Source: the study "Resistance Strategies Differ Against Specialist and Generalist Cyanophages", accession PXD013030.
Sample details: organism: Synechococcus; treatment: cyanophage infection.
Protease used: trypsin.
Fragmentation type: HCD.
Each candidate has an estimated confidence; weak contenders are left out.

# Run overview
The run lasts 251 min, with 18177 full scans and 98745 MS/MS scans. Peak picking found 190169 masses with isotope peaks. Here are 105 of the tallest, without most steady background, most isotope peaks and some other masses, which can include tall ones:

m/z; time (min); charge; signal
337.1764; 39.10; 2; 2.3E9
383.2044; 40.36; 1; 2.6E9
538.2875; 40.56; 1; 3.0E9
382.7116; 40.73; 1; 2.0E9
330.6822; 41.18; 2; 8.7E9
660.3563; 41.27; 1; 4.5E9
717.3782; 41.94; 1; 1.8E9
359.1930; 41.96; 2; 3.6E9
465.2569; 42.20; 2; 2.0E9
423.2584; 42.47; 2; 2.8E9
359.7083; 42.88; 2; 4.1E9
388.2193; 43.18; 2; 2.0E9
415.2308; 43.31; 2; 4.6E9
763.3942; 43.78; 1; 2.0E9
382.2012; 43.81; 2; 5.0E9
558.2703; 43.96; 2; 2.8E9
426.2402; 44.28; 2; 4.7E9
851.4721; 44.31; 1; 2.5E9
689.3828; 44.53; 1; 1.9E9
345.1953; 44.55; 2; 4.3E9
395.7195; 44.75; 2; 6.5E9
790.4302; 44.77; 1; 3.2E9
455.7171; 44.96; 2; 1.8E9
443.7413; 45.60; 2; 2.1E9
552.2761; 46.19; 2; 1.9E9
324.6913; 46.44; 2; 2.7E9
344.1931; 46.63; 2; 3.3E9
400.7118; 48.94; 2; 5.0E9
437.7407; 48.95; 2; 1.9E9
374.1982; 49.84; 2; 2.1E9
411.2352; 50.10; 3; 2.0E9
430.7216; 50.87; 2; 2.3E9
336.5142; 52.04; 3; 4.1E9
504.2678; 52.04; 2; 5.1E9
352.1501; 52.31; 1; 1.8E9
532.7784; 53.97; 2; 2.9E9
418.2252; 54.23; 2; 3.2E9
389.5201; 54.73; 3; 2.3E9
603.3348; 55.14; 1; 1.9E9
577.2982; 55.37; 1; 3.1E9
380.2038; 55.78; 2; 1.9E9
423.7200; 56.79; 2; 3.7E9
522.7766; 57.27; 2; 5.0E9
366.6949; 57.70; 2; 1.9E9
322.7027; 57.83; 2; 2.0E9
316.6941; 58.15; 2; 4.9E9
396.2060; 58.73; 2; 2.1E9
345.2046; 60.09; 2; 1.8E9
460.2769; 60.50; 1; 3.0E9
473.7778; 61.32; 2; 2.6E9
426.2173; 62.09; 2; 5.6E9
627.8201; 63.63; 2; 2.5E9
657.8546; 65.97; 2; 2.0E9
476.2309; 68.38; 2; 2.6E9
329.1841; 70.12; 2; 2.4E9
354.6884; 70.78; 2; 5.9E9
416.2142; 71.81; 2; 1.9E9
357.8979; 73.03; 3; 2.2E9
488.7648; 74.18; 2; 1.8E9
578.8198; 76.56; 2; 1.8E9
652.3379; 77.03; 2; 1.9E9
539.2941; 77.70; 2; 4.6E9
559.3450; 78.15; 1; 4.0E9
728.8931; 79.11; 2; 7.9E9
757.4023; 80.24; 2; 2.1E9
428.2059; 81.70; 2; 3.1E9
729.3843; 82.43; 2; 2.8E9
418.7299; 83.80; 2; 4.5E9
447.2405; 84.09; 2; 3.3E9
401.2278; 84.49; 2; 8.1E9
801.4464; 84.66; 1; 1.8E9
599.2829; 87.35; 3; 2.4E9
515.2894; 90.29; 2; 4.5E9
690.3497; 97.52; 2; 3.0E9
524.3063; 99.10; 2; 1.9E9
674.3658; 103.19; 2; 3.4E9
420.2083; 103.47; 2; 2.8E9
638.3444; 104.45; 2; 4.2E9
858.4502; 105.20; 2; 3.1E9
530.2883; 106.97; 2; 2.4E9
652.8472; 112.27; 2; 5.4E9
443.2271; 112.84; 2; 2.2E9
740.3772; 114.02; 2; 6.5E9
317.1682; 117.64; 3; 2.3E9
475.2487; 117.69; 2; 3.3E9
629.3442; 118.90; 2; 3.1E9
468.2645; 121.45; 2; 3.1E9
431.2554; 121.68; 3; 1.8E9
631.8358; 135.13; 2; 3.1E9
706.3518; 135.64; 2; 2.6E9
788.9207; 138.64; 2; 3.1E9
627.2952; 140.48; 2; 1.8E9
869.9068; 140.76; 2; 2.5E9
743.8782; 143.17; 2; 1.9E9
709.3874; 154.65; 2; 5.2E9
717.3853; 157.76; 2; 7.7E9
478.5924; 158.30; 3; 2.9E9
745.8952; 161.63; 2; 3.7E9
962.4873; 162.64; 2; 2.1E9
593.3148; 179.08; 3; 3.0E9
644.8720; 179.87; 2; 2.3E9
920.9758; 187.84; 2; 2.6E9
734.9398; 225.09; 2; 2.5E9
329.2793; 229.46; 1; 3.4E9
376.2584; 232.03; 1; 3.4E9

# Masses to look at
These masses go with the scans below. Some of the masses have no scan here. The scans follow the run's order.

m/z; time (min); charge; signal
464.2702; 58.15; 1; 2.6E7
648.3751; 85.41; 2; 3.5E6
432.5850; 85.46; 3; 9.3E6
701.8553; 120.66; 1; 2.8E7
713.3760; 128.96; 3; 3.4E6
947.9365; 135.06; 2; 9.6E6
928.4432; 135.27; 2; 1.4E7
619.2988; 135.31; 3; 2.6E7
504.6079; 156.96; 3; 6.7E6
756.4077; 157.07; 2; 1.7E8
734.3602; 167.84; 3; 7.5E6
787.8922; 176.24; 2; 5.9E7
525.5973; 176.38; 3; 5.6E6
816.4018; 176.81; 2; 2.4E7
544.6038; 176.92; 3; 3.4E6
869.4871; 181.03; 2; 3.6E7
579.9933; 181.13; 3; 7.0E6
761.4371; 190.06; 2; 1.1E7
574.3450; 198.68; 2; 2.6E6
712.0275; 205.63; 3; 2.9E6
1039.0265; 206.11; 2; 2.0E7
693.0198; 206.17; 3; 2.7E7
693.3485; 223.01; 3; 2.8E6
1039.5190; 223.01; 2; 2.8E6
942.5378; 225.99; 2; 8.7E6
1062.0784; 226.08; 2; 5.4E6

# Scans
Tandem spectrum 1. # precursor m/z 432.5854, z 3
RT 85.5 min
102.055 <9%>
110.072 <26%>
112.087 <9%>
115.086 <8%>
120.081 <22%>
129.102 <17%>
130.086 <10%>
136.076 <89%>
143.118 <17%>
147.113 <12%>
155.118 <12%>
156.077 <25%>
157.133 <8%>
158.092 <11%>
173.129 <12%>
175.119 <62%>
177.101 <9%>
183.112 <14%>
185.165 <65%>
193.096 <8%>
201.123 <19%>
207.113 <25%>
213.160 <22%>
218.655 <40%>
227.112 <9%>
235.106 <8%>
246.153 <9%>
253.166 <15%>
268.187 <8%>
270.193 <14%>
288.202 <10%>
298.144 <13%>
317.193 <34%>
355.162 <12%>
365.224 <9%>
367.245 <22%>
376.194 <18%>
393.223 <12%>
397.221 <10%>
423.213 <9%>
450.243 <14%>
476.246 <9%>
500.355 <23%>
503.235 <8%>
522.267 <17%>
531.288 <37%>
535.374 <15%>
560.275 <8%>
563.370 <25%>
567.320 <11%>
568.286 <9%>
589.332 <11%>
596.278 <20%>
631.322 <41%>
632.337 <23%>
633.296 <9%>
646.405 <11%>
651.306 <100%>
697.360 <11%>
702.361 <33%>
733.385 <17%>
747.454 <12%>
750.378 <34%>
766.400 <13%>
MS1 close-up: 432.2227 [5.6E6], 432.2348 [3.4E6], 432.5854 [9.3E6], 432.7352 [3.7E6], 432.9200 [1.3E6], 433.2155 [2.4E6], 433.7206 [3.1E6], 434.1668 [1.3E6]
Peak annotations:
175.119: y1 +R
246.153: y2 +A
317.193: y3 +A
531.288: y5 +VD
632.337: y6 +T
733.385: y7 +T
270.193: b2 +LR
367.245: b3 +P
563.370: b5 +PV
158.092: y1-NH3
253.166: b2-NH3
646.405: b6-H2O
747.454: b7-H2O
535.374: a5
112.087: imm R-NH3
Interpretation: LRPPVTTVDAAR, very strong, 99%

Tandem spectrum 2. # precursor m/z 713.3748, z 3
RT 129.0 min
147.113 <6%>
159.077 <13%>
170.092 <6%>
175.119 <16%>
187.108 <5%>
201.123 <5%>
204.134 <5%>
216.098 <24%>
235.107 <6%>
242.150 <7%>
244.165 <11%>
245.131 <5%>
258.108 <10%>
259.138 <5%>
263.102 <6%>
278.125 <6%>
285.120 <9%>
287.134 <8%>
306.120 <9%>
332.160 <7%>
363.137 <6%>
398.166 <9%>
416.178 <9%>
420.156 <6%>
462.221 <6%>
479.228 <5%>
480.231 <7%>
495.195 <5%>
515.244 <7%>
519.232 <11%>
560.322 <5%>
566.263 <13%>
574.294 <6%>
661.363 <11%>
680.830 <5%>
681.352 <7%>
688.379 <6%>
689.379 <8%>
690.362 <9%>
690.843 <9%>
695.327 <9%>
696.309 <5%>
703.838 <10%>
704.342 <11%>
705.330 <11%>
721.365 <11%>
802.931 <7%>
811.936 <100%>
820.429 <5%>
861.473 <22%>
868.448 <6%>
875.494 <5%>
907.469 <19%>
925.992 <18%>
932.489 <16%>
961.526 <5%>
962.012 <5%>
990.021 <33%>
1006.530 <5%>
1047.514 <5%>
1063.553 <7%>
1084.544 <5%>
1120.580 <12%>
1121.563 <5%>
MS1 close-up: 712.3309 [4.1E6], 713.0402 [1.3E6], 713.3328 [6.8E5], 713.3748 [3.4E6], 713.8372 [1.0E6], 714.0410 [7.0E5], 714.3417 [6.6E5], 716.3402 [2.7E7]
Peak annotations:
147.113: y1 +K
244.165: y2 +P
811.936: y15 2+
861.473: y16 2+ +V
925.992: y17 2+ +E
990.021: y19 2+ +GA
159.077: b2 +SA
216.098: b3 +G
287.134: b4 +A
416.178: b5 +E
515.244: b6 +V
868.448: b17 2+
907.469: y9-H2O
802.931: y15-H2O 2+
398.166: b5-H2O
259.138: a4
201.123: int(LS)
245.131: int(PF)
258.108: int(GAE)
Interpretation: SAGAEVPFIRPSELSGHSAPK as its M+1 isotope, strong, 90%

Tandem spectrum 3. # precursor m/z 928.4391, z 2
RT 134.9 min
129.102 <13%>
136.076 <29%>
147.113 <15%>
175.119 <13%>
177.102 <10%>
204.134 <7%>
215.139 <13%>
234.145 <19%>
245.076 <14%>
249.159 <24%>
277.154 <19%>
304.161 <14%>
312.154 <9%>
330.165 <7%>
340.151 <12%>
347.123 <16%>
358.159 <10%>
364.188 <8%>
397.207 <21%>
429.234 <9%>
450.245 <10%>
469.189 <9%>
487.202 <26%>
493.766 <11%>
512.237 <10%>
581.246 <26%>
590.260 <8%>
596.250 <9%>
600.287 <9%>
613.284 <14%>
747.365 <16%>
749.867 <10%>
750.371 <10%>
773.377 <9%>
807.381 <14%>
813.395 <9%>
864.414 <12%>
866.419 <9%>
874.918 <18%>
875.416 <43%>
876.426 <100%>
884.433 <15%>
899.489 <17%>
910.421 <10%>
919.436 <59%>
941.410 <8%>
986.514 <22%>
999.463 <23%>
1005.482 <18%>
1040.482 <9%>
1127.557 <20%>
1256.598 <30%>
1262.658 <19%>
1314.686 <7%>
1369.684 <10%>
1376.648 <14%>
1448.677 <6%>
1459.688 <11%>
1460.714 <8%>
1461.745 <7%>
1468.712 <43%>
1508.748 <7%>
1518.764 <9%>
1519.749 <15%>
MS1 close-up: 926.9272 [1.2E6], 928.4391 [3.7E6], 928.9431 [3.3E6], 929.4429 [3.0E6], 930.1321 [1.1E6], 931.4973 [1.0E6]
Peak annotations:
147.113: y1 +K
234.145: y2 +S
397.207: y3 +Y
512.237: y4 +D
613.284: y5 +T
813.395: y7 +SL
884.433: y8 +A
999.463: y9 +D
1127.557: y10 +K
1256.598: y11 +E
1369.684: y12 +I
749.867: y13 2+ +E
807.381: y14 2+ +D
358.159: b3 +ELD
487.202: b4 +E
600.287: b5 +I
1459.688: b13
129.102: y1-H2O
596.250: y5-NH3
866.419: y8-H2O
340.151: b3-H2O
469.189: b4-H2O
215.139: a2
330.165: a3
919.436: prec-H2O 2+
136.076: imm Y
750.371: y13 2+ isotope
Interpretation: ELDEIEKDASLTDYSK, strong, 90%

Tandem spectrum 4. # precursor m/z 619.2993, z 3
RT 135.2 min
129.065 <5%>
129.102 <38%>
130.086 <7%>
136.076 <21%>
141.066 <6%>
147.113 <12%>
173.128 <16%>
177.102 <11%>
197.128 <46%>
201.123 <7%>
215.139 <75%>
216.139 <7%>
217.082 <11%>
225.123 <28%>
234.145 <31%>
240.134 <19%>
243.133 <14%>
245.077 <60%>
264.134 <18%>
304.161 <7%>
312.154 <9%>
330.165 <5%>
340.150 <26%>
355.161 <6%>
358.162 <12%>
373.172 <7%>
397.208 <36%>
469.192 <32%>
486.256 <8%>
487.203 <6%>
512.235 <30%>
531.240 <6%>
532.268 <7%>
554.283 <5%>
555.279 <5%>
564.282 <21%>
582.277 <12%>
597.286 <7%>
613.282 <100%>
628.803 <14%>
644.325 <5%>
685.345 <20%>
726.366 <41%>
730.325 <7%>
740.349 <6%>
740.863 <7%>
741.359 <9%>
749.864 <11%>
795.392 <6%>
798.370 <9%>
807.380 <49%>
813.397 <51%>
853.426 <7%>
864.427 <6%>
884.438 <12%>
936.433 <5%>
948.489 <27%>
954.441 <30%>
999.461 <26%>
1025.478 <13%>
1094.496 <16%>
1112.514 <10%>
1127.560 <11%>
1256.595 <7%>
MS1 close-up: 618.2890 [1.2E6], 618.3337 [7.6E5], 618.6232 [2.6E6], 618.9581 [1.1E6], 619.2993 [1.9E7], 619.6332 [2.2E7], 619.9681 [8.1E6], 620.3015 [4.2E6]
Same neutral mass as scan 3, at another charge and at about the same time. Shared peaks include that scan's y5, y7, y8, y9, y10, y11, y13 2+ and y14 2+.
Peak annotations:
147.113: y1 +K
234.145: y2 +S
397.208: y3 +Y
512.235: y4 +D
613.282: y5 +T
726.366: y6 +L
813.397: y7 +S
884.438: y8 +A
999.461: y9 +D
1127.560: y10 +K
564.282: y10 2+
1256.595: y11 +E
628.803: y11 2+
685.345: y12 2+ +I
749.864: y13 2+ +E
807.380: y14 2+ +D
243.133: b2 +EL
358.162: b3 +D
487.203: b4 +E
129.102: y1-H2O
130.086: y1-NH3
795.392: y7-H2O
555.279: y10-H2O 2+
740.863: y13-H2O 2+
741.359: y13-NH3 2+
798.370: y14-H2O 2+
225.123: b2-H2O
340.150: b3-H2O
469.192: b4-H2O
582.277: b5-H2O
954.441: b8-H2O
1025.478: b9-H2O
1112.514: b10-H2O
215.139: a2
330.165: a3
173.128: int(SL-CO)
201.123: int(SL)
217.082: int(TD)
245.077: int(DE)
355.161: int(EKD-H2O)
373.172: int(EKD)
486.256: int(IEKD)
136.076: imm Y
Interpretation: ELDEIEKDASLTDYSK, very strong, 99%

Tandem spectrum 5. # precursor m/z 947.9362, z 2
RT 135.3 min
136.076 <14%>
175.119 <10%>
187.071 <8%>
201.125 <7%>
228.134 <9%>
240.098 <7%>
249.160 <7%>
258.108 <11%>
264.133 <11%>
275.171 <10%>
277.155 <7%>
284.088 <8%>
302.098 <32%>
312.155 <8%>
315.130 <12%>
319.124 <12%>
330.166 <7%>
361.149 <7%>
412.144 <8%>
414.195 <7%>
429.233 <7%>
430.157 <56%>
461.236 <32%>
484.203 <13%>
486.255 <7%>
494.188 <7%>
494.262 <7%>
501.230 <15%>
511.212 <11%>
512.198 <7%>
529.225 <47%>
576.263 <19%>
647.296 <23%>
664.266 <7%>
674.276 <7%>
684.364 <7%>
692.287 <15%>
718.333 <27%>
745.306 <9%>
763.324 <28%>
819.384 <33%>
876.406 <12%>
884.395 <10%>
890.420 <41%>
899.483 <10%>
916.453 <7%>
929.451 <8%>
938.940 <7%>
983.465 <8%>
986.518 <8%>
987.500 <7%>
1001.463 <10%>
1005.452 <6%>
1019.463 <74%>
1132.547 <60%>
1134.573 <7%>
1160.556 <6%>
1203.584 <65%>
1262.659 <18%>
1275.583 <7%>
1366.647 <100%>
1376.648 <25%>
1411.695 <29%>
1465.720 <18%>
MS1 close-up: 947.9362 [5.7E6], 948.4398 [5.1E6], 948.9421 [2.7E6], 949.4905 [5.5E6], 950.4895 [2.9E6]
Peak annotations:
275.171: y2 +QK
461.236: y4 +GE
576.263: y5 +D
647.296: y6 +A
718.333: y7 +A
819.384: y8 +T
890.420: y9 +A
1019.463: y10 +E
1132.547: y11 +I
1203.584: y12 +A
1366.647: y13 +Y
1465.720: y14 +V
302.098: b3 +DGE
430.157: b4 +Q
529.225: b5 +V
692.287: b6 +Y
763.324: b7 +A
876.406: b8 +I
1005.452: b9 +E
501.230: y10-H2O 2+
284.088: b3-H2O
412.144: b4-H2O
511.212: b5-H2O
512.198: b5-NH3
674.276: b6-H2O
187.071: int(GE)
228.134: int(QV)
240.098: int(EQ-H2O)
258.108: int(EQ)
315.130: int(GEQ)
414.195: int(GEQV)
136.076: imm Y
Interpretation: DGEQVYAIEATAADGEQK, very strong, 99%

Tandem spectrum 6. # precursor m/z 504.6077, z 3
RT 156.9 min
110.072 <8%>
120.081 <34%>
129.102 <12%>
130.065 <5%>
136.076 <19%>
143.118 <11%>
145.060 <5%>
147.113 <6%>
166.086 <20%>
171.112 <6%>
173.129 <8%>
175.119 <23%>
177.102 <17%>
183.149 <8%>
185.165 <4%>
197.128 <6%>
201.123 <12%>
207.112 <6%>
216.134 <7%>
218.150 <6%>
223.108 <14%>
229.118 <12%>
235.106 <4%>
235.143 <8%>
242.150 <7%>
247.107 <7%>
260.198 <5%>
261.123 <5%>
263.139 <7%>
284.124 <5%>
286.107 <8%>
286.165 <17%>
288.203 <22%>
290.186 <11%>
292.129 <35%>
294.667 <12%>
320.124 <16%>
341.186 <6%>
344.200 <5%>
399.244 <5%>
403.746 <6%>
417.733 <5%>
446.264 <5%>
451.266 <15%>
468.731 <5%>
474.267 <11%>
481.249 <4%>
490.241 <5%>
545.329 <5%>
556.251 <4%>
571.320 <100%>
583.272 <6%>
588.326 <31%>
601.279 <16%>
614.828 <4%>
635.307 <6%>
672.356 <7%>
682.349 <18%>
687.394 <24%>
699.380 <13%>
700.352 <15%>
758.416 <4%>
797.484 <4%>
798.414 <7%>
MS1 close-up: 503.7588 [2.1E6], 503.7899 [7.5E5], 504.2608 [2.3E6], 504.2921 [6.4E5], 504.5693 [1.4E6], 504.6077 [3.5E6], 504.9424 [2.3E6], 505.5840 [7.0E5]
Peak annotations:
175.119: y1 +R
288.203: y2 +I
474.267: y4 +GE
571.320: y5 +P
286.165: y5 2+
699.380: y6 +Q
229.118: b2 +VE
601.279: b6
700.352: b7 +V
341.186: y6-H2O 2+
583.272: b6-H2O
201.123: a2
672.356: a7
284.124: int(PGE)
Interpretation: VEGLSDVLQPGEIR, very strong, 99%

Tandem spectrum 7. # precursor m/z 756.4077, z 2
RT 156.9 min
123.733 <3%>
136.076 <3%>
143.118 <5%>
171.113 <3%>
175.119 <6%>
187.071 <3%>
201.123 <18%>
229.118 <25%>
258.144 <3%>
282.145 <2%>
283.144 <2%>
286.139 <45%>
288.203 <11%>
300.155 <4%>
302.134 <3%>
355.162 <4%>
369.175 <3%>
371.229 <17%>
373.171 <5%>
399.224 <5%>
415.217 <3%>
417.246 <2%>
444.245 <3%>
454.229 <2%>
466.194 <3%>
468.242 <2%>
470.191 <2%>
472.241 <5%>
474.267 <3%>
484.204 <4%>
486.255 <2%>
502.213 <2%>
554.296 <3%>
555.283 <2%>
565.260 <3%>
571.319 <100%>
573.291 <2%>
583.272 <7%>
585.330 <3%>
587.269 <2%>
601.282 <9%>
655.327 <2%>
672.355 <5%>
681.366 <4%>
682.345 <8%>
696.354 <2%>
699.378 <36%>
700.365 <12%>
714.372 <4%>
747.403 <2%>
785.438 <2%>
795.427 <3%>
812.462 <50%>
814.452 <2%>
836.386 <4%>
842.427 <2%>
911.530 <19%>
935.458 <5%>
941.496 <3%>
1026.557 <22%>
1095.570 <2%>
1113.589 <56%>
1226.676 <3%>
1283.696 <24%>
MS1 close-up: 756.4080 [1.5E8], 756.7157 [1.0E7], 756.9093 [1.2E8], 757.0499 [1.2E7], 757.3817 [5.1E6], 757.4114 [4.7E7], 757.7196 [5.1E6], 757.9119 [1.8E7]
Same neutral mass as scan 6, at another charge and at about the same time. Recurring here: scan 6's b2, b6, y1, y2, y4, y5 and y6.
Peak annotations:
175.119: y1 +R
288.203: y2 +I
417.246: y3 +E
474.267: y4 +G
571.319: y5 +P
699.378: y6 +Q
812.462: y7 +L
911.530: y8 +V
1026.557: y9 +D
1113.589: y10 +S
1226.676: y11 +L
1283.696: y12 +G
229.118: b2 +VE
286.139: b3 +G
399.224: b4 +L
486.255: b5 +S
601.282: b6 +D
941.496: b9 +VLQ
1095.570: b11 +PG
554.296: y5-NH3
681.366: y6-H2O
468.242: b5-H2O
583.272: b6-H2O
682.345: b7-H2O
795.427: b8-H2O
201.123: a2
258.144: a3
371.229: a4
573.291: a6
747.403: prec-H2O 2+
143.118: int(GL-CO)
171.113: int(GL)
187.071: int(EG)
282.145: int(EGL-H2O)
300.155: int(EGL)
302.134: int(SDV)
373.171: int(GLSD)
415.217: int(LSDV)
Interpretation: VEGLSDVLQPGEIR, very strong, 99%

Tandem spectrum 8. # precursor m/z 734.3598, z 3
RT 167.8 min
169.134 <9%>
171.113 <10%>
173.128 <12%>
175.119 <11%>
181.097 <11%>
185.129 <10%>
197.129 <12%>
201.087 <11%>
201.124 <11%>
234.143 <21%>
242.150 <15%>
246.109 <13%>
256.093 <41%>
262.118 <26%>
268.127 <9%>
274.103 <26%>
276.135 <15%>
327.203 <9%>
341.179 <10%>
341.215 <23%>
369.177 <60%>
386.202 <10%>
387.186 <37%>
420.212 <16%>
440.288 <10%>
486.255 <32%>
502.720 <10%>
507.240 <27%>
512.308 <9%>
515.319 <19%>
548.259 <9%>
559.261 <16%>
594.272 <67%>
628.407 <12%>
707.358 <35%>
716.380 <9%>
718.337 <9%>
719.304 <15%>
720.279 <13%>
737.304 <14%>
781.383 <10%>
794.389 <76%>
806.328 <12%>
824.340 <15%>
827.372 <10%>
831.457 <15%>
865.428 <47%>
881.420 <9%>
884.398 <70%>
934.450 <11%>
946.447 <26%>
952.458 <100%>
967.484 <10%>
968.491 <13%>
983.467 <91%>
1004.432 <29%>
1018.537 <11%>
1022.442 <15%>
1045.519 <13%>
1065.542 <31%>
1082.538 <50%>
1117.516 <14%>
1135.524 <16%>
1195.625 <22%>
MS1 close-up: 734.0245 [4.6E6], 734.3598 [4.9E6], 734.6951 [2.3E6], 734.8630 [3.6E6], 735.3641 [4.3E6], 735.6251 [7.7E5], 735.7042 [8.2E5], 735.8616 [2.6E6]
Peak annotations:
234.143: y2 +SK
420.212: y4 +AD
507.240: y5 +S
594.272: y6 +S
707.358: y7 +L
794.389: y8 +S
865.428: y9 +A
952.458: y10 +S
1065.542: y11 +L
262.118: b2 +FN
737.304: b7
824.340: b8 +S
1022.442: b10 +PT
1135.524: b11 +L
934.450: y10-H2O
719.304: b7-H2O
720.279: b7-NH3
806.328: b8-H2O
1004.432: b10-H2O
1117.516: b11-H2O
173.128: int(LS-CO)
201.124: int(LS)
246.109: int(SAS)
256.093: int(SAD-H2O)
274.103: int(SAD)
512.308: int(PTLLS)
Interpretation: FNSSDSVSPTLLSASLSSADSK as its M+1 isotope, very strong, 99%

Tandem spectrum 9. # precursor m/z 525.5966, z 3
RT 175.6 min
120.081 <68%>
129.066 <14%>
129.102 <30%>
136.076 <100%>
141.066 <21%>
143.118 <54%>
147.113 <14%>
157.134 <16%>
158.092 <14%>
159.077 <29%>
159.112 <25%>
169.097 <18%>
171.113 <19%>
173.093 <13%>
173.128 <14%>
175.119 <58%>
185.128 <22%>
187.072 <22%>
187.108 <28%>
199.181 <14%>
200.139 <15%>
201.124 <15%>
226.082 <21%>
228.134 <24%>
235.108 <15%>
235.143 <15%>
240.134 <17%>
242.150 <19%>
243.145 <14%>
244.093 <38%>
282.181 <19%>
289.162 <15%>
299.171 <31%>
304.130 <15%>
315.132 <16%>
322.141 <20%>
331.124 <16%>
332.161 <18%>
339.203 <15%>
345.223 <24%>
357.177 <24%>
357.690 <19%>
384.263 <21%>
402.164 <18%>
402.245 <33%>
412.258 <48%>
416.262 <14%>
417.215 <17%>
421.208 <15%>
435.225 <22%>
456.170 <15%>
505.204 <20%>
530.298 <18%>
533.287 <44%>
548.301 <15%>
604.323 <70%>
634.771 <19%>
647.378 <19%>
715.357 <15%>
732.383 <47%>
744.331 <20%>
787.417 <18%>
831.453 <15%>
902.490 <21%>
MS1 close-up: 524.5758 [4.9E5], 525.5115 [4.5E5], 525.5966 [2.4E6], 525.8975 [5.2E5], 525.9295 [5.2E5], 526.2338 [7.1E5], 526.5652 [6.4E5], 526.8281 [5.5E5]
Peak annotations:
175.119: y1 +R
289.162: y2 +N
402.245: y3 +I
533.287: y4 +M
604.323: y5 +A
732.383: y6 +Q
831.453: y7 +V
902.490: y8 +A
187.072: b2 +AD
244.093: b3 +G
505.204: b5 +FN
744.331: b8 +PAA
158.092: y1-NH3
715.357: y6-NH3
226.082: b3-H2O
159.077: a2
240.134: int(PAA)
242.150: int(AAV)
299.171: int(AVQ)
339.203: int(PAAV)
120.081: imm F
Interpretation: ADGFNPAAVQAMINR, very strong, 99%

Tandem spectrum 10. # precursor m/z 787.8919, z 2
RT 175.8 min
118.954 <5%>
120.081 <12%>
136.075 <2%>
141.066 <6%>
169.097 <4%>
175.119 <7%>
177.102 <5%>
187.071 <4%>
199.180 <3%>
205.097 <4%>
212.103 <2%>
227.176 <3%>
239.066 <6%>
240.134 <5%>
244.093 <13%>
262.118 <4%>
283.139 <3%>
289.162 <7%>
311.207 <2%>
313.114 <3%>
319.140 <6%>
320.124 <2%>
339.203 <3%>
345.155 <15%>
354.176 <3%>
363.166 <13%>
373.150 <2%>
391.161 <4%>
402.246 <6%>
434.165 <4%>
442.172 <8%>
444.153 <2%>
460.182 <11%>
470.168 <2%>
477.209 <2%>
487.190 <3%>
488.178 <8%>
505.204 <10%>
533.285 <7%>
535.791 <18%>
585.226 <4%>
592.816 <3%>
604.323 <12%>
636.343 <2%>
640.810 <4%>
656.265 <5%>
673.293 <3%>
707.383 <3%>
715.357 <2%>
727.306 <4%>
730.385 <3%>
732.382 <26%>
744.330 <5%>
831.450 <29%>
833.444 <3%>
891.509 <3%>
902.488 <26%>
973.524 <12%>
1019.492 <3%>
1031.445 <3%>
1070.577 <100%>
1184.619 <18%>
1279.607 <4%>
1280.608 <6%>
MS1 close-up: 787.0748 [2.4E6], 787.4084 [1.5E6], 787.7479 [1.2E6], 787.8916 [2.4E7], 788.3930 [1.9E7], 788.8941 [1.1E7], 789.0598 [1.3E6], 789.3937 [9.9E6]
The same neutral mass as scan 9, in a different charge state and at about the same time. Recurring here: that scan's y1, y2, y3, y4, y5, y6, y7 and y8.
Peak annotations:
175.119: y1 +R
289.162: y2 +N
402.246: y3 +I
533.285: y4 +M
604.323: y5 +A
732.382: y6 +Q
831.450: y7 +V
902.488: y8 +A
973.524: y9 +A
1070.577: y10 +P
535.791: y10 2+
1184.619: y11 +N
592.816: y11 2+
187.071: b2 +AD
244.093: b3 +G
391.161: b4 +F
505.204: b5 +N
673.293: b7 +PA
744.330: b8 +A
715.357: y6-NH3
373.150: b4-H2O
487.190: b5-H2O
488.178: b5-NH3
585.226: b6-NH3
656.265: b7-NH3
727.306: b8-NH3
363.166: a4
477.209: a5
169.097: int(PA)
177.102: int(GF-CO)
205.097: int(GF)
212.103: int(NP)
240.134: int(PAA)
262.118: int(FN)
283.139: int(NPA)
319.140: int(GFN)
320.124: int(DGF)
339.203: int(PAAV)
354.176: int(NPAA)
434.165: int(DGFN)
120.081: imm F
Interpretation: ADGFNPAAVQAMINR, very strong, 99%

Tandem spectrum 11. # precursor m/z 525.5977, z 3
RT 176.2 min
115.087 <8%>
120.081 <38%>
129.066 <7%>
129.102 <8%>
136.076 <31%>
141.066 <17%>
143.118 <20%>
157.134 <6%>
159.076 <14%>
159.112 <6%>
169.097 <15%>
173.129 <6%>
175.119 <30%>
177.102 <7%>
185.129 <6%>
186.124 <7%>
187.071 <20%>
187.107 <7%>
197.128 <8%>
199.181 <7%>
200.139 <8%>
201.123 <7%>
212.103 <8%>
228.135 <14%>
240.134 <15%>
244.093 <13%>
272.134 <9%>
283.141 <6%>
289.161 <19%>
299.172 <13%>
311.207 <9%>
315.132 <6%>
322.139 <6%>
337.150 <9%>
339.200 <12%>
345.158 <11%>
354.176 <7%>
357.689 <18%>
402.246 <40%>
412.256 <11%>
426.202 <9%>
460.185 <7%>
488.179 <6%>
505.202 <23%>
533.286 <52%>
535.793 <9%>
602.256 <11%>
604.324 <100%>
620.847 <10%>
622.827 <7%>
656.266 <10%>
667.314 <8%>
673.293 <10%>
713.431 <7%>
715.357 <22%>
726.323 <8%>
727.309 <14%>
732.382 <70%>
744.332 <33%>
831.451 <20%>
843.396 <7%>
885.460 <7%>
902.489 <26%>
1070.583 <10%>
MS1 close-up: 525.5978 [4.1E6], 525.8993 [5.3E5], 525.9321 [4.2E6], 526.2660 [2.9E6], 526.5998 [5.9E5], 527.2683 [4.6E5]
Same neutral mass as scan 10, at another charge and at about the same time. The peaks in common include scan 10's y3, y4, y5, y6, y7, y8, y10 and y10 2+.
Peak annotations:
175.119: y1 +R
289.161: y2 +N
402.246: y3 +I
533.286: y4 +M
604.324: y5 +A
732.382: y6 +Q
831.451: y7 +V
902.489: y8 +A
1070.583: y10 +PA
535.793: y10 2+
187.071: b2 +AD
244.093: b3 +G
505.202: b5 +FN
602.256: b6 +P
673.293: b7 +A
744.332: b8 +A
843.396: b9 +V
272.134: y2-NH3
715.357: y6-NH3
885.460: y8-NH3
488.179: b5-NH3
656.266: b7-NH3
726.323: b8-H2O
727.309: b8-NH3
159.076: a2
169.097: int(PA)
200.139: int(VQ-CO)
212.103: int(NP)
228.135: int(VQ)
240.134: int(PAA)
283.141: int(NPA)
299.172: int(AVQ)
339.200: int(PAAV)
354.176: int(NPAA)
120.081: imm F
Interpretation: ADGFNPAAVQAMINR, very strong, 99%

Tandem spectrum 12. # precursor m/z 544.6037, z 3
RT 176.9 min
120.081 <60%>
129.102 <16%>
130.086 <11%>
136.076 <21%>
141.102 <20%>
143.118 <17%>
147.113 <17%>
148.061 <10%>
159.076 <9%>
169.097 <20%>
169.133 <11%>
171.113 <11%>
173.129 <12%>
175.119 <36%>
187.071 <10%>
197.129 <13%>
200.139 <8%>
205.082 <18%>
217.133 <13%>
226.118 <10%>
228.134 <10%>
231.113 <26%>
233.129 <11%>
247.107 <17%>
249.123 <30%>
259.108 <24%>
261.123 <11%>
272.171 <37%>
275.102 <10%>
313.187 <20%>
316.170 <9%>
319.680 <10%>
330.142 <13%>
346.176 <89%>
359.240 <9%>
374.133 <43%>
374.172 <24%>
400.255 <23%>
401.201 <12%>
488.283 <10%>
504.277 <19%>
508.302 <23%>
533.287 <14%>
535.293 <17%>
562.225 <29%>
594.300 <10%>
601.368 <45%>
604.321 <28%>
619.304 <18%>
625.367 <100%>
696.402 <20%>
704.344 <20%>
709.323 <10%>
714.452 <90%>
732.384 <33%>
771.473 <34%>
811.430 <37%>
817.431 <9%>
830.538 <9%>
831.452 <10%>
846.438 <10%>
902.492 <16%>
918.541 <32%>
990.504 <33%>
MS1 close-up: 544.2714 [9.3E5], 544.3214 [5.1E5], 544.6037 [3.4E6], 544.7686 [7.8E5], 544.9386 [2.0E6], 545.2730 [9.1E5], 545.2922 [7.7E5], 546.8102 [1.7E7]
Relative to scan 11, the neutral mass is about 57.02 Da heavier. Recurring here: that scan's y1, y4, y5, y6, y7 and y8. Shifted by that mass: scan 11's b5 to 562.225.
Peak annotations:
175.119: y1 +R
533.287: y4 +MIN
604.321: y5 +A
732.384: y6 +Q
831.452: y7 +V
902.492: y8 +A
562.225: b5
120.081: imm F
Interpretation: (+57.02)-ADGFNPAAVQAMINR, weak, 60%

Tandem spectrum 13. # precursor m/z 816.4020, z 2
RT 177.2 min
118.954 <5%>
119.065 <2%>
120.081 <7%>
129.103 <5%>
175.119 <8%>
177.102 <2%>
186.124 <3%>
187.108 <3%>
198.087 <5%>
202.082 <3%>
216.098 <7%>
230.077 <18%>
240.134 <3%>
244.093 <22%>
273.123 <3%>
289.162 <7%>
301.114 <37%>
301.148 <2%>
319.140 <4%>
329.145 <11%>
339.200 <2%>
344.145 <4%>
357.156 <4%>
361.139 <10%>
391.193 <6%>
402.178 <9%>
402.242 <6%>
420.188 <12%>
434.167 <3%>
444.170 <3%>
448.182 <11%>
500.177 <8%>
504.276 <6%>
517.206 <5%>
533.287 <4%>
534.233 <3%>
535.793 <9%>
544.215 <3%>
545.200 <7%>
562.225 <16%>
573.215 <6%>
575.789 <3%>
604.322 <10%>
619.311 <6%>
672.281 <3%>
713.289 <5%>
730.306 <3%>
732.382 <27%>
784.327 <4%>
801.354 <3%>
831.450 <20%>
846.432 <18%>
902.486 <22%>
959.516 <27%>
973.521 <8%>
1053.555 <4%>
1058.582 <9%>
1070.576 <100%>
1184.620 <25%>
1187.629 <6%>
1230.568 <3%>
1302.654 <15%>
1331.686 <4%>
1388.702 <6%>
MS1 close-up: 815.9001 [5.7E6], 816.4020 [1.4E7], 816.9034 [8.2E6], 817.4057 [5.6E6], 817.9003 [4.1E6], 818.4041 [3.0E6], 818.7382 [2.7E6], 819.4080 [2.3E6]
Peak annotations:
175.119: y1 +R
289.162: y2 +N
402.242: y3 +I
533.287: y4 +M
604.322: y5 +A
732.382: y6 +Q
831.450: y7 +V
902.486: y8 +A
973.521: y9 +A
1070.576: y10 +P
535.793: y10 2+
1184.620: y11 +N
1331.686: y12 +F
1388.702: y13 +G
244.093: b2 +(+57.02)-AD
301.114: b3 +G
448.182: b4 +F
562.225: b5 +N
801.354: b8 +PAA
1053.555: y10-NH3
544.215: b5-H2O
545.200: b5-NH3
713.289: b7-NH3
784.327: b8-NH3
216.098: a2
273.123: a3
420.188: a4
534.233: a5
240.134: int(PAA)
319.140: int(GFN)
339.200: int(PAAV)
434.167: int(DGFN)
120.081: imm F
Interpretation: (+57.02)-ADGFNPAAVQAMINR, weak, 45%; or AD(+57.02)GFNPAAVQAMINR, very weak, 25%
The fragments leave the site open.

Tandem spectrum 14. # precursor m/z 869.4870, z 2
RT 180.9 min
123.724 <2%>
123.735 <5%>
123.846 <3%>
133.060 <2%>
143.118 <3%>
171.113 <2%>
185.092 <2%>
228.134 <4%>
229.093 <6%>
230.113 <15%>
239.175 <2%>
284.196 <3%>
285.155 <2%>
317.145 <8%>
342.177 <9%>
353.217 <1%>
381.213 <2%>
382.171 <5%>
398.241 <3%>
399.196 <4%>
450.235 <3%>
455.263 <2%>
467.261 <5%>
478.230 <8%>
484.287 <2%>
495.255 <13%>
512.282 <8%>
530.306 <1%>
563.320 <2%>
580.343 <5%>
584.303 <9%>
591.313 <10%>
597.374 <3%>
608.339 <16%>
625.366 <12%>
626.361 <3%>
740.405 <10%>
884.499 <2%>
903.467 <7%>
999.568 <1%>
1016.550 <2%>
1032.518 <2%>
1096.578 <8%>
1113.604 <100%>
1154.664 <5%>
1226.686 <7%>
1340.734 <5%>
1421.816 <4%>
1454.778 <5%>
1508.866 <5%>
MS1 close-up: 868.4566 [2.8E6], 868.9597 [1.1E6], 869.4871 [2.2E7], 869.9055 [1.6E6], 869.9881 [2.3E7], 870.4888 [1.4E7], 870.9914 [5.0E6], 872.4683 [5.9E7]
Peak annotations:
133.060: y1 +N
230.113: y2 +P
317.145: y3 +S
584.303: y6 +PGI
740.405: y7 +R
903.467: y8 +Y
1016.550: y9 +L
1113.604: y10 +P
1226.686: y11 +L
1340.734: y12 +N
1454.778: y13 +N
171.113: b2 +GL
284.196: b3 +I
398.241: b4 +N
512.282: b5 +N
625.366: b6 +L
1154.664: b10
626.361: b11 2+ +P
1421.816: b13 +GI
1508.866: b14 +S
1096.578: y10-NH3
381.213: b4-NH3
495.255: b5-NH3
608.339: b6-NH3
143.118: a2
484.287: a5
597.374: a6
185.092: int(SP)
228.134: int(IN)
229.093: int(NN)
342.177: int(INN)
455.263: int(LINN)
530.306: int(PLYR)
Interpretation: GLINNLPLYRPGISPN, very strong, 99%

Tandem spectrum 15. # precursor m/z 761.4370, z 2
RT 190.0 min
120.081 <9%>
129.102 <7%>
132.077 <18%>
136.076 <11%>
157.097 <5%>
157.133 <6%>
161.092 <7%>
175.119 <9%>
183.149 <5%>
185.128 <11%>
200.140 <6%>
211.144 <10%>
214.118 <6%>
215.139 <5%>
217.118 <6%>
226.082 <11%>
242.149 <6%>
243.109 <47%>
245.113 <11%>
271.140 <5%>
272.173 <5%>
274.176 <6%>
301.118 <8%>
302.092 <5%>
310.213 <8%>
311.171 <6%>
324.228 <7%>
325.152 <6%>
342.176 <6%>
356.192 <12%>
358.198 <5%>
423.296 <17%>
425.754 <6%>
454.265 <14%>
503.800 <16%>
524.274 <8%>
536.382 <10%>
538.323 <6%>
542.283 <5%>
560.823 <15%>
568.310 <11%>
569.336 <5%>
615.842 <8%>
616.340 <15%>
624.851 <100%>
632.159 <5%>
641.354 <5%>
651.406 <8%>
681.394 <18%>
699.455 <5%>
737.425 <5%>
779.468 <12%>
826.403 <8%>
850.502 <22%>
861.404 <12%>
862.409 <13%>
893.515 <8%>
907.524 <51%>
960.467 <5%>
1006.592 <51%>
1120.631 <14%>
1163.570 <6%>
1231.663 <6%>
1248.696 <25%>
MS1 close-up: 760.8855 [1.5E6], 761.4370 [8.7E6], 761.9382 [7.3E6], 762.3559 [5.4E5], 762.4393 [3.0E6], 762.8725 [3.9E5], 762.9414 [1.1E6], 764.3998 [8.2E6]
Peak annotations:
161.092: y2 +AA
274.176: y3 +L
211.144: b2 +IP
324.228: b3 +L
423.296: b4 +V
536.382: b5 +L
651.406: b6 +D
779.468: b7 +Q
850.502: b8 +A
907.524: b9 +G
1006.592: b10 +V
1120.631: b11 +N
1248.696: b12 +Q
1231.663: b12-NH3
183.149: a2
271.140: int(GVN)
310.213: int(PLV)
342.176: int(VNQ)
356.192: int(NQL)
538.323: int(PLVLD)
Interpretation: IPLVLDQAGVNQLAA, very strong, 98%

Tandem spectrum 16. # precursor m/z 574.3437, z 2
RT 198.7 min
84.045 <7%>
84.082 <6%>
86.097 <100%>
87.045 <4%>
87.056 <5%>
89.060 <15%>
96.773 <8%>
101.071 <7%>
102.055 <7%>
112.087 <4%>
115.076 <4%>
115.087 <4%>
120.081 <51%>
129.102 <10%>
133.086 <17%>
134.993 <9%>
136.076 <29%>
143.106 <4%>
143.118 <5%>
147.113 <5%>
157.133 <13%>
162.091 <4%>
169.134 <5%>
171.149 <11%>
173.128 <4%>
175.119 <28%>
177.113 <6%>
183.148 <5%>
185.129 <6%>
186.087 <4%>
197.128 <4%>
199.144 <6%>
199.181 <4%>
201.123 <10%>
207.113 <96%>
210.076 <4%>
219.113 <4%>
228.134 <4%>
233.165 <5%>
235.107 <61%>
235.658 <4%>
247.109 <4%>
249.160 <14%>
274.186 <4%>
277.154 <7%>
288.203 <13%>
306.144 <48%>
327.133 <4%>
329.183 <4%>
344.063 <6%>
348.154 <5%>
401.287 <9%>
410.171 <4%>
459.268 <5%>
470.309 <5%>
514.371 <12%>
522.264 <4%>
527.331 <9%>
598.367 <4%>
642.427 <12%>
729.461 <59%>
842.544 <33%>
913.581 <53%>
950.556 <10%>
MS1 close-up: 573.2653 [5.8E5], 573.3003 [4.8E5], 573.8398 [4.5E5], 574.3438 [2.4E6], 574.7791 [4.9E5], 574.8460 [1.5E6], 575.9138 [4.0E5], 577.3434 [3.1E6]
Peak annotations:
175.119: y1 +R
288.203: y2 +L
401.287: y3 +I
514.371: y4 +L
642.427: y5 +Q
729.461: y6 +S
842.544: y7 +L
913.581: y8 +A
235.107: b2 +SF
306.144: b3 +A
207.113: a2
157.133: int(AL-CO)
173.128: int(LS-CO)
185.129: int(AL)
201.123: int(LS)
219.113: int(FA)
329.183: int(LSQ)
84.045: imm Q-NH3
86.097: imm L/I
101.071: imm Q
112.087: imm R-NH3
120.081: imm F
Interpretation: SFALSQLILR, very strong, 99%

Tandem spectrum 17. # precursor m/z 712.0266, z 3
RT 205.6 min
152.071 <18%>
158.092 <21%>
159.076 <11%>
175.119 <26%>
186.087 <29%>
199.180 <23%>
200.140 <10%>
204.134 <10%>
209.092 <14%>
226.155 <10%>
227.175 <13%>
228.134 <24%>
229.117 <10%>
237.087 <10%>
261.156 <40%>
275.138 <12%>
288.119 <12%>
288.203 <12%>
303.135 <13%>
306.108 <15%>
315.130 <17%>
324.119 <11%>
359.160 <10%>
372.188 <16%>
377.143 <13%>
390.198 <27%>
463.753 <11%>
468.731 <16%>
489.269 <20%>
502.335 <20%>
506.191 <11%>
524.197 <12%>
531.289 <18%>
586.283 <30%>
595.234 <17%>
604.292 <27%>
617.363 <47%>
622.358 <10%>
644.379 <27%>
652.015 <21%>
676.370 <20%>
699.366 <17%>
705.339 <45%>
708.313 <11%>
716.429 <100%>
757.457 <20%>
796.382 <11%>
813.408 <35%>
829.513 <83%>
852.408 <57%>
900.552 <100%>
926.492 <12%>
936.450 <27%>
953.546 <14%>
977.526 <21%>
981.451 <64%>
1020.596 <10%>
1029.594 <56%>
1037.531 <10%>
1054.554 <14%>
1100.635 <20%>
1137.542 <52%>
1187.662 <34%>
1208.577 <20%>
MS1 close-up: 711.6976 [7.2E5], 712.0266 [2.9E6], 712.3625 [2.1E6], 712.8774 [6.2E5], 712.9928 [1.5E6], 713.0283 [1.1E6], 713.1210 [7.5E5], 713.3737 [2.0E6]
Peak annotations:
204.134: y1 +K(+57.02)
261.156: y2 +G
390.198: y3 +E
489.269: y4 +V
604.292: y5 +D
705.339: y6 +T
852.408: y7 +F
981.451: y8 +E
1137.542: y10 +GV
1208.577: y11 +A
186.087: b2 +NA
315.130: b3 +E
586.283: b6 +TGI
699.366: b7 +I
813.408: b8 +N
926.492: b9 +L
1054.554: b11 +AG
372.188: y3-H2O
796.382: b8-NH3
1037.531: b11-NH3
158.092: a2
228.134: int(AGV)
288.119: int(ETG)
Interpretation: NAETGIINLAGVEFTDVEGK(+57.02), moderate, 65%; or NAETGIINLAGVEFTDVE(+57.02)GK, very weak, 5%
The fragments leave the site open.

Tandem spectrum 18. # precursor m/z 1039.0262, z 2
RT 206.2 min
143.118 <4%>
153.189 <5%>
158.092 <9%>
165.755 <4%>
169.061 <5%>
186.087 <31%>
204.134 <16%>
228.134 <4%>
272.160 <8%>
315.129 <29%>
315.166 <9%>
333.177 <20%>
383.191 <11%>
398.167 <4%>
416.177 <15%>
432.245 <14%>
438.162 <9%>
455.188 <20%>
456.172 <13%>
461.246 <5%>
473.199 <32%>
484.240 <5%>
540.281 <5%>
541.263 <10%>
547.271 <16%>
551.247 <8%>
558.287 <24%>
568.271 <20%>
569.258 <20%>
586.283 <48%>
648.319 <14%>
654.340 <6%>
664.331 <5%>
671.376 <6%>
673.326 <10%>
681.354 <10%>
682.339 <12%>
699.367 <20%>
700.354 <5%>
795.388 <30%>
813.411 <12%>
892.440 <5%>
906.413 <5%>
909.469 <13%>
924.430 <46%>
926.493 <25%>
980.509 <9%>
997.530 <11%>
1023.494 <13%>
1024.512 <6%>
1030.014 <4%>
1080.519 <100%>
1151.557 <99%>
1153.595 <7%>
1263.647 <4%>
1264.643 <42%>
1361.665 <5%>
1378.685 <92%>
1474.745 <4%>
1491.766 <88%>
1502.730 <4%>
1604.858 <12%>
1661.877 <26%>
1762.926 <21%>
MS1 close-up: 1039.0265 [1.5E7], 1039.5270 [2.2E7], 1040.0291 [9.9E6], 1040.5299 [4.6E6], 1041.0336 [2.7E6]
Peak annotations:
204.134: y2 +GK
333.177: y3 +E
432.245: y4 +V
547.271: y5 +D
648.319: y6 +T
795.388: y7 +F
924.430: y8 +E
1023.494: y9 +V
1080.519: y10 +G
1151.557: y11 +A
1264.643: y12 +L
1378.685: y13 +N
1491.766: y14 +I
1604.858: y15 +I
1661.877: y16 +G
1762.926: y17 +T
186.087: b2 +NA
315.129: b3 +E
416.177: b4 +T
473.199: b5 +G
586.283: b6 +I
699.367: b7 +I
813.411: b8 +N
926.493: b9 +L
997.530: b10 +A
315.166: y3-H2O
906.413: y8-H2O
1361.665: y13-NH3
1474.745: y14-NH3
169.061: b2-NH3
398.167: b4-H2O
455.188: b5-H2O
456.172: b5-NH3
568.271: b6-H2O
569.258: b6-NH3
681.354: b7-H2O
682.339: b7-NH3
909.469: b9-NH3
980.509: b10-NH3
158.092: a2
558.287: a6
671.376: a7
1030.014: prec-H2O 2+
228.134: int(IN)
272.160: int(TGI)
Interpretation: NAETGIINLAGVEFTDVEGK, very strong, 99%

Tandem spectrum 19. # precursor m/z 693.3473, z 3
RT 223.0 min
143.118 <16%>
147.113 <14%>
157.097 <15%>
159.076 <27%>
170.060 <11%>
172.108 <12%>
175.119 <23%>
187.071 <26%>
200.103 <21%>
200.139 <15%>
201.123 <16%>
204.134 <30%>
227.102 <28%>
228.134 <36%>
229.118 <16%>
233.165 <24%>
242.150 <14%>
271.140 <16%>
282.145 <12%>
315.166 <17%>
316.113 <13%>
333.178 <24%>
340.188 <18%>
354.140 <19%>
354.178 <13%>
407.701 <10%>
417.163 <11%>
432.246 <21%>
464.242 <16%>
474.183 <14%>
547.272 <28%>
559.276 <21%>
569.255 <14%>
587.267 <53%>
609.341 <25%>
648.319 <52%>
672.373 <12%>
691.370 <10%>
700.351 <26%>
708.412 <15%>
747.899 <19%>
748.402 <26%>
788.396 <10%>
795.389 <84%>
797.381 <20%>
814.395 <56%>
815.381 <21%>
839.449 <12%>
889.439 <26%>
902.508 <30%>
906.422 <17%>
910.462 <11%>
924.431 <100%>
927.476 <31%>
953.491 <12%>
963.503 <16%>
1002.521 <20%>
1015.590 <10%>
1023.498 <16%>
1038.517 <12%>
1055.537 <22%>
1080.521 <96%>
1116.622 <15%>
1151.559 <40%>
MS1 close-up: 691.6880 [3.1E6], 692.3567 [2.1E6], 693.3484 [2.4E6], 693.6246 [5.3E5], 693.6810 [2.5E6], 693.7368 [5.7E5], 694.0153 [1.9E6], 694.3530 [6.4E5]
Compared with scan 18, this peptide measures about 0.98 Da heavier. Recurring here: scan 18's y4, y5, y6, y7, y8, y9, y10 and y11. Shifted by that mass: that scan's b2 to 187.071, b3 to 316.113, b4 to 417.163, b5 to 474.183, b6 to 587.267.
Peak annotations:
147.113: y1 +K
204.134: y2 +G
333.178: y3 +E
432.246: y4 +V
547.272: y5 +D
648.319: y6 +T
795.389: y7 +F
924.431: y8 +E
1023.498: y9 +V
1080.521: y10 +G
1151.559: y11 +A
187.071: b2 +N(+0.98)A
316.113: b3 +E
417.163: b4 +T
474.183: b5 +G
587.267: b6 +I
700.351: b7 +I
814.395: b8 +N
927.476: b9 +L
1055.537: b11 +AG
315.166: y3-H2O
906.422: y8-H2O
569.255: b6-H2O
1038.517: b11-NH3
159.076: a2
559.276: a6
157.097: int(GV)
200.139: int(IN-CO)
201.123: int(VE-CO)
228.134: int(IN)
229.118: int(VE)
242.150: int(LAG)
Interpretation: N(+0.98)AETGIINLAGVEFTDVEGK, very strong, 98%

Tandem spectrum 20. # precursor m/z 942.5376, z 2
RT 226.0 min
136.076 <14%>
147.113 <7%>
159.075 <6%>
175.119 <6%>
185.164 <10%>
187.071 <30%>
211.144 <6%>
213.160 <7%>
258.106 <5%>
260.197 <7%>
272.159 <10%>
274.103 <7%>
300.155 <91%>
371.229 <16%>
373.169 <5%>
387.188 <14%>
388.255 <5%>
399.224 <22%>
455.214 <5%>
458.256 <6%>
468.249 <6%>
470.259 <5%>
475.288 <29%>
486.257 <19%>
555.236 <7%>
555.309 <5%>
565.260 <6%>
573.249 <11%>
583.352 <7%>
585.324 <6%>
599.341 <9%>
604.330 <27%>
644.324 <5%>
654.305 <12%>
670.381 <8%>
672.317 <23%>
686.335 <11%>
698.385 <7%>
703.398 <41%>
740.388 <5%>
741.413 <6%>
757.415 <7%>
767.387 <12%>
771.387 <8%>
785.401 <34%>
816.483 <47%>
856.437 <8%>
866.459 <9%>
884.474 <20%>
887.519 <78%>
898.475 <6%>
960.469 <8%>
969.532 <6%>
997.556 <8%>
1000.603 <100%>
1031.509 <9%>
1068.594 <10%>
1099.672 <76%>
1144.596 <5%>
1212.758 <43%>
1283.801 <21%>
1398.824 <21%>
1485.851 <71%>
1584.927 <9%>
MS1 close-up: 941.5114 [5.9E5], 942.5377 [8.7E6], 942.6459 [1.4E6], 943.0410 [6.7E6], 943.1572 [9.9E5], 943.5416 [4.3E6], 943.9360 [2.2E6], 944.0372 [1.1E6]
Peak annotations:
147.113: y1 +K
260.197: y2 +L
388.255: y3 +Q
475.288: y4 +S
604.330: y5 +E
703.398: y6 +V
816.483: y7 +I
887.519: y8 +A
1000.603: y9 +L
1099.672: y10 +V
1212.758: y11 +L
1283.801: y12 +A
1398.824: y13 +D
1485.851: y14 +S
1584.927: y15 +V
187.071: b2 +GE
300.155: b3 +L
399.224: b4 +V
486.257: b5 +S
672.317: b7 +DA
785.401: b8 +L
884.474: b9 +V
997.556: b10 +L
1068.594: b11 +A
371.229: y3-NH3
458.256: y4-NH3
468.249: b5-H2O
654.305: b7-H2O
767.387: b8-H2O
866.459: b9-H2O
159.075: a2
272.159: a3
644.324: a7
185.164: int(LV-CO)
213.160: int(LV)
274.103: int(SDA)
373.169: int(VSDA)
387.188: int(SDAL)
Interpretation: GELVSDALVLAIVESQLK, very strong, 99%

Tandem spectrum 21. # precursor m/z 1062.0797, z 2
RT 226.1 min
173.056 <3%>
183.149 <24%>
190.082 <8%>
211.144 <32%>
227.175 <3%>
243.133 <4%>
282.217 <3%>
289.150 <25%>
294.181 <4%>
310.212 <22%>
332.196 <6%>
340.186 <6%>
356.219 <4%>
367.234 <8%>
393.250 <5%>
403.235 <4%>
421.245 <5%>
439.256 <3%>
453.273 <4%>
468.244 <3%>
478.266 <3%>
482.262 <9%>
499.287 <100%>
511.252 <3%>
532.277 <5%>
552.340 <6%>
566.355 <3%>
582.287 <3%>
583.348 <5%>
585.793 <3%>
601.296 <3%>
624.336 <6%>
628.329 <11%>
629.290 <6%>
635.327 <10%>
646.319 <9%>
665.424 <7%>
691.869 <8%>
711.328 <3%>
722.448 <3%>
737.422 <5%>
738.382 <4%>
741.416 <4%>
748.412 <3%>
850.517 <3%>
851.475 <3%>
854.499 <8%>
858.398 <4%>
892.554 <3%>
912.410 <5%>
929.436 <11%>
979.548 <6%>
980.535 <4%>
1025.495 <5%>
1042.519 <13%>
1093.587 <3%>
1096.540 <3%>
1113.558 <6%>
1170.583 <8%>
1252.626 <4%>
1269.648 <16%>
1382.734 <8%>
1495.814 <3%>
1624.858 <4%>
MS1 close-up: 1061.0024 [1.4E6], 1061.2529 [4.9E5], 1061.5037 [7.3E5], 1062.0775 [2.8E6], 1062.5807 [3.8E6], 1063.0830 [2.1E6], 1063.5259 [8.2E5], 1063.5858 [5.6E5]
Peak annotations:
190.082: y2 +GN
289.150: y3 +V
499.287: y5 +PI
628.329: y6 +E
741.416: y7 +L
854.499: y8 +I
332.196: b3 +ALF
403.235: b4 +A
532.277: b5 +E
646.319: b6 +N
858.398: b8 +PD
929.436: b9 +A
1042.519: b10 +I
1113.558: b11 +A
1170.583: b12 +G
1269.648: b13 +V
1382.734: b14 +I
1495.814: b15 +L
1624.858: b16 +E
173.056: y2-NH3
482.262: y5-NH3
629.290: b6-NH3
912.410: b9-NH3
1025.495: b10-NH3
1096.540: b11-NH3
1252.626: b13-NH3
183.149: int(PI-CO)
211.144: int(PI)
227.175: int(IL)
243.133: int(LE)
310.212: int(PIV)
340.186: int(LEP)
356.219: int(ILE)
367.234: int(PIVG)
439.256: int(EPIV)
453.273: int(ILEP)
468.244: int(PDAIA)
Interpretation: ALFAENPDAIAGVILEPIVGN, strong, 90%

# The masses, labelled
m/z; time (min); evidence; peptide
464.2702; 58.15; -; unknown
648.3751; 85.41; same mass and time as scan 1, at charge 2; LRPPVTTVDAAR
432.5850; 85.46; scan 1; LRPPVTTVDAAR
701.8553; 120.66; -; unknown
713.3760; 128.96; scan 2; SAGAEVPFIRPSELSGHSAPK as its M+1 isotope
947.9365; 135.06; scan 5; DGEQVYAIEATAADGEQK
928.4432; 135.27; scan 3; ELDEIEKDASLTDYSK
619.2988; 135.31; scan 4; ELDEIEKDASLTDYSK
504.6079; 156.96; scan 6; VEGLSDVLQPGEIR
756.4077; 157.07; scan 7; VEGLSDVLQPGEIR
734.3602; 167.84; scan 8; FNSSDSVSPTLLSASLSSADSK as its M+1 isotope
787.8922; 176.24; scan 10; ADGFNPAAVQAMINR
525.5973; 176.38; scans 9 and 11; ADGFNPAAVQAMINR
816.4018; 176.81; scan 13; (+57.02)-ADGFNPAAVQAMINR (only a guess)
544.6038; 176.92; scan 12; (+57.02)-ADGFNPAAVQAMINR (uncertain)
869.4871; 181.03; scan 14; GLINNLPLYRPGISPN
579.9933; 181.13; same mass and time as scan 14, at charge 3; GLINNLPLYRPGISPN
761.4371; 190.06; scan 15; IPLVLDQAGVNQLAA
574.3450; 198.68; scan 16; SFALSQLILR
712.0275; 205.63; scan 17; NAETGIINLAGVEFTDVEGK(+57.02) (uncertain)
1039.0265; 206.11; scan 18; NAETGIINLAGVEFTDVEGK
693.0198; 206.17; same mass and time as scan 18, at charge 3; NAETGIINLAGVEFTDVEGK
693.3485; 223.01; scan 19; N(+0.98)AETGIINLAGVEFTDVEGK
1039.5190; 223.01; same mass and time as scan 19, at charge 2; N(+0.98)AETGIINLAGVEFTDVEGK
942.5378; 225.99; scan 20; GELVSDALVLAIVESQLK
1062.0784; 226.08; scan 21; ALFAENPDAIAGVILEPIVGN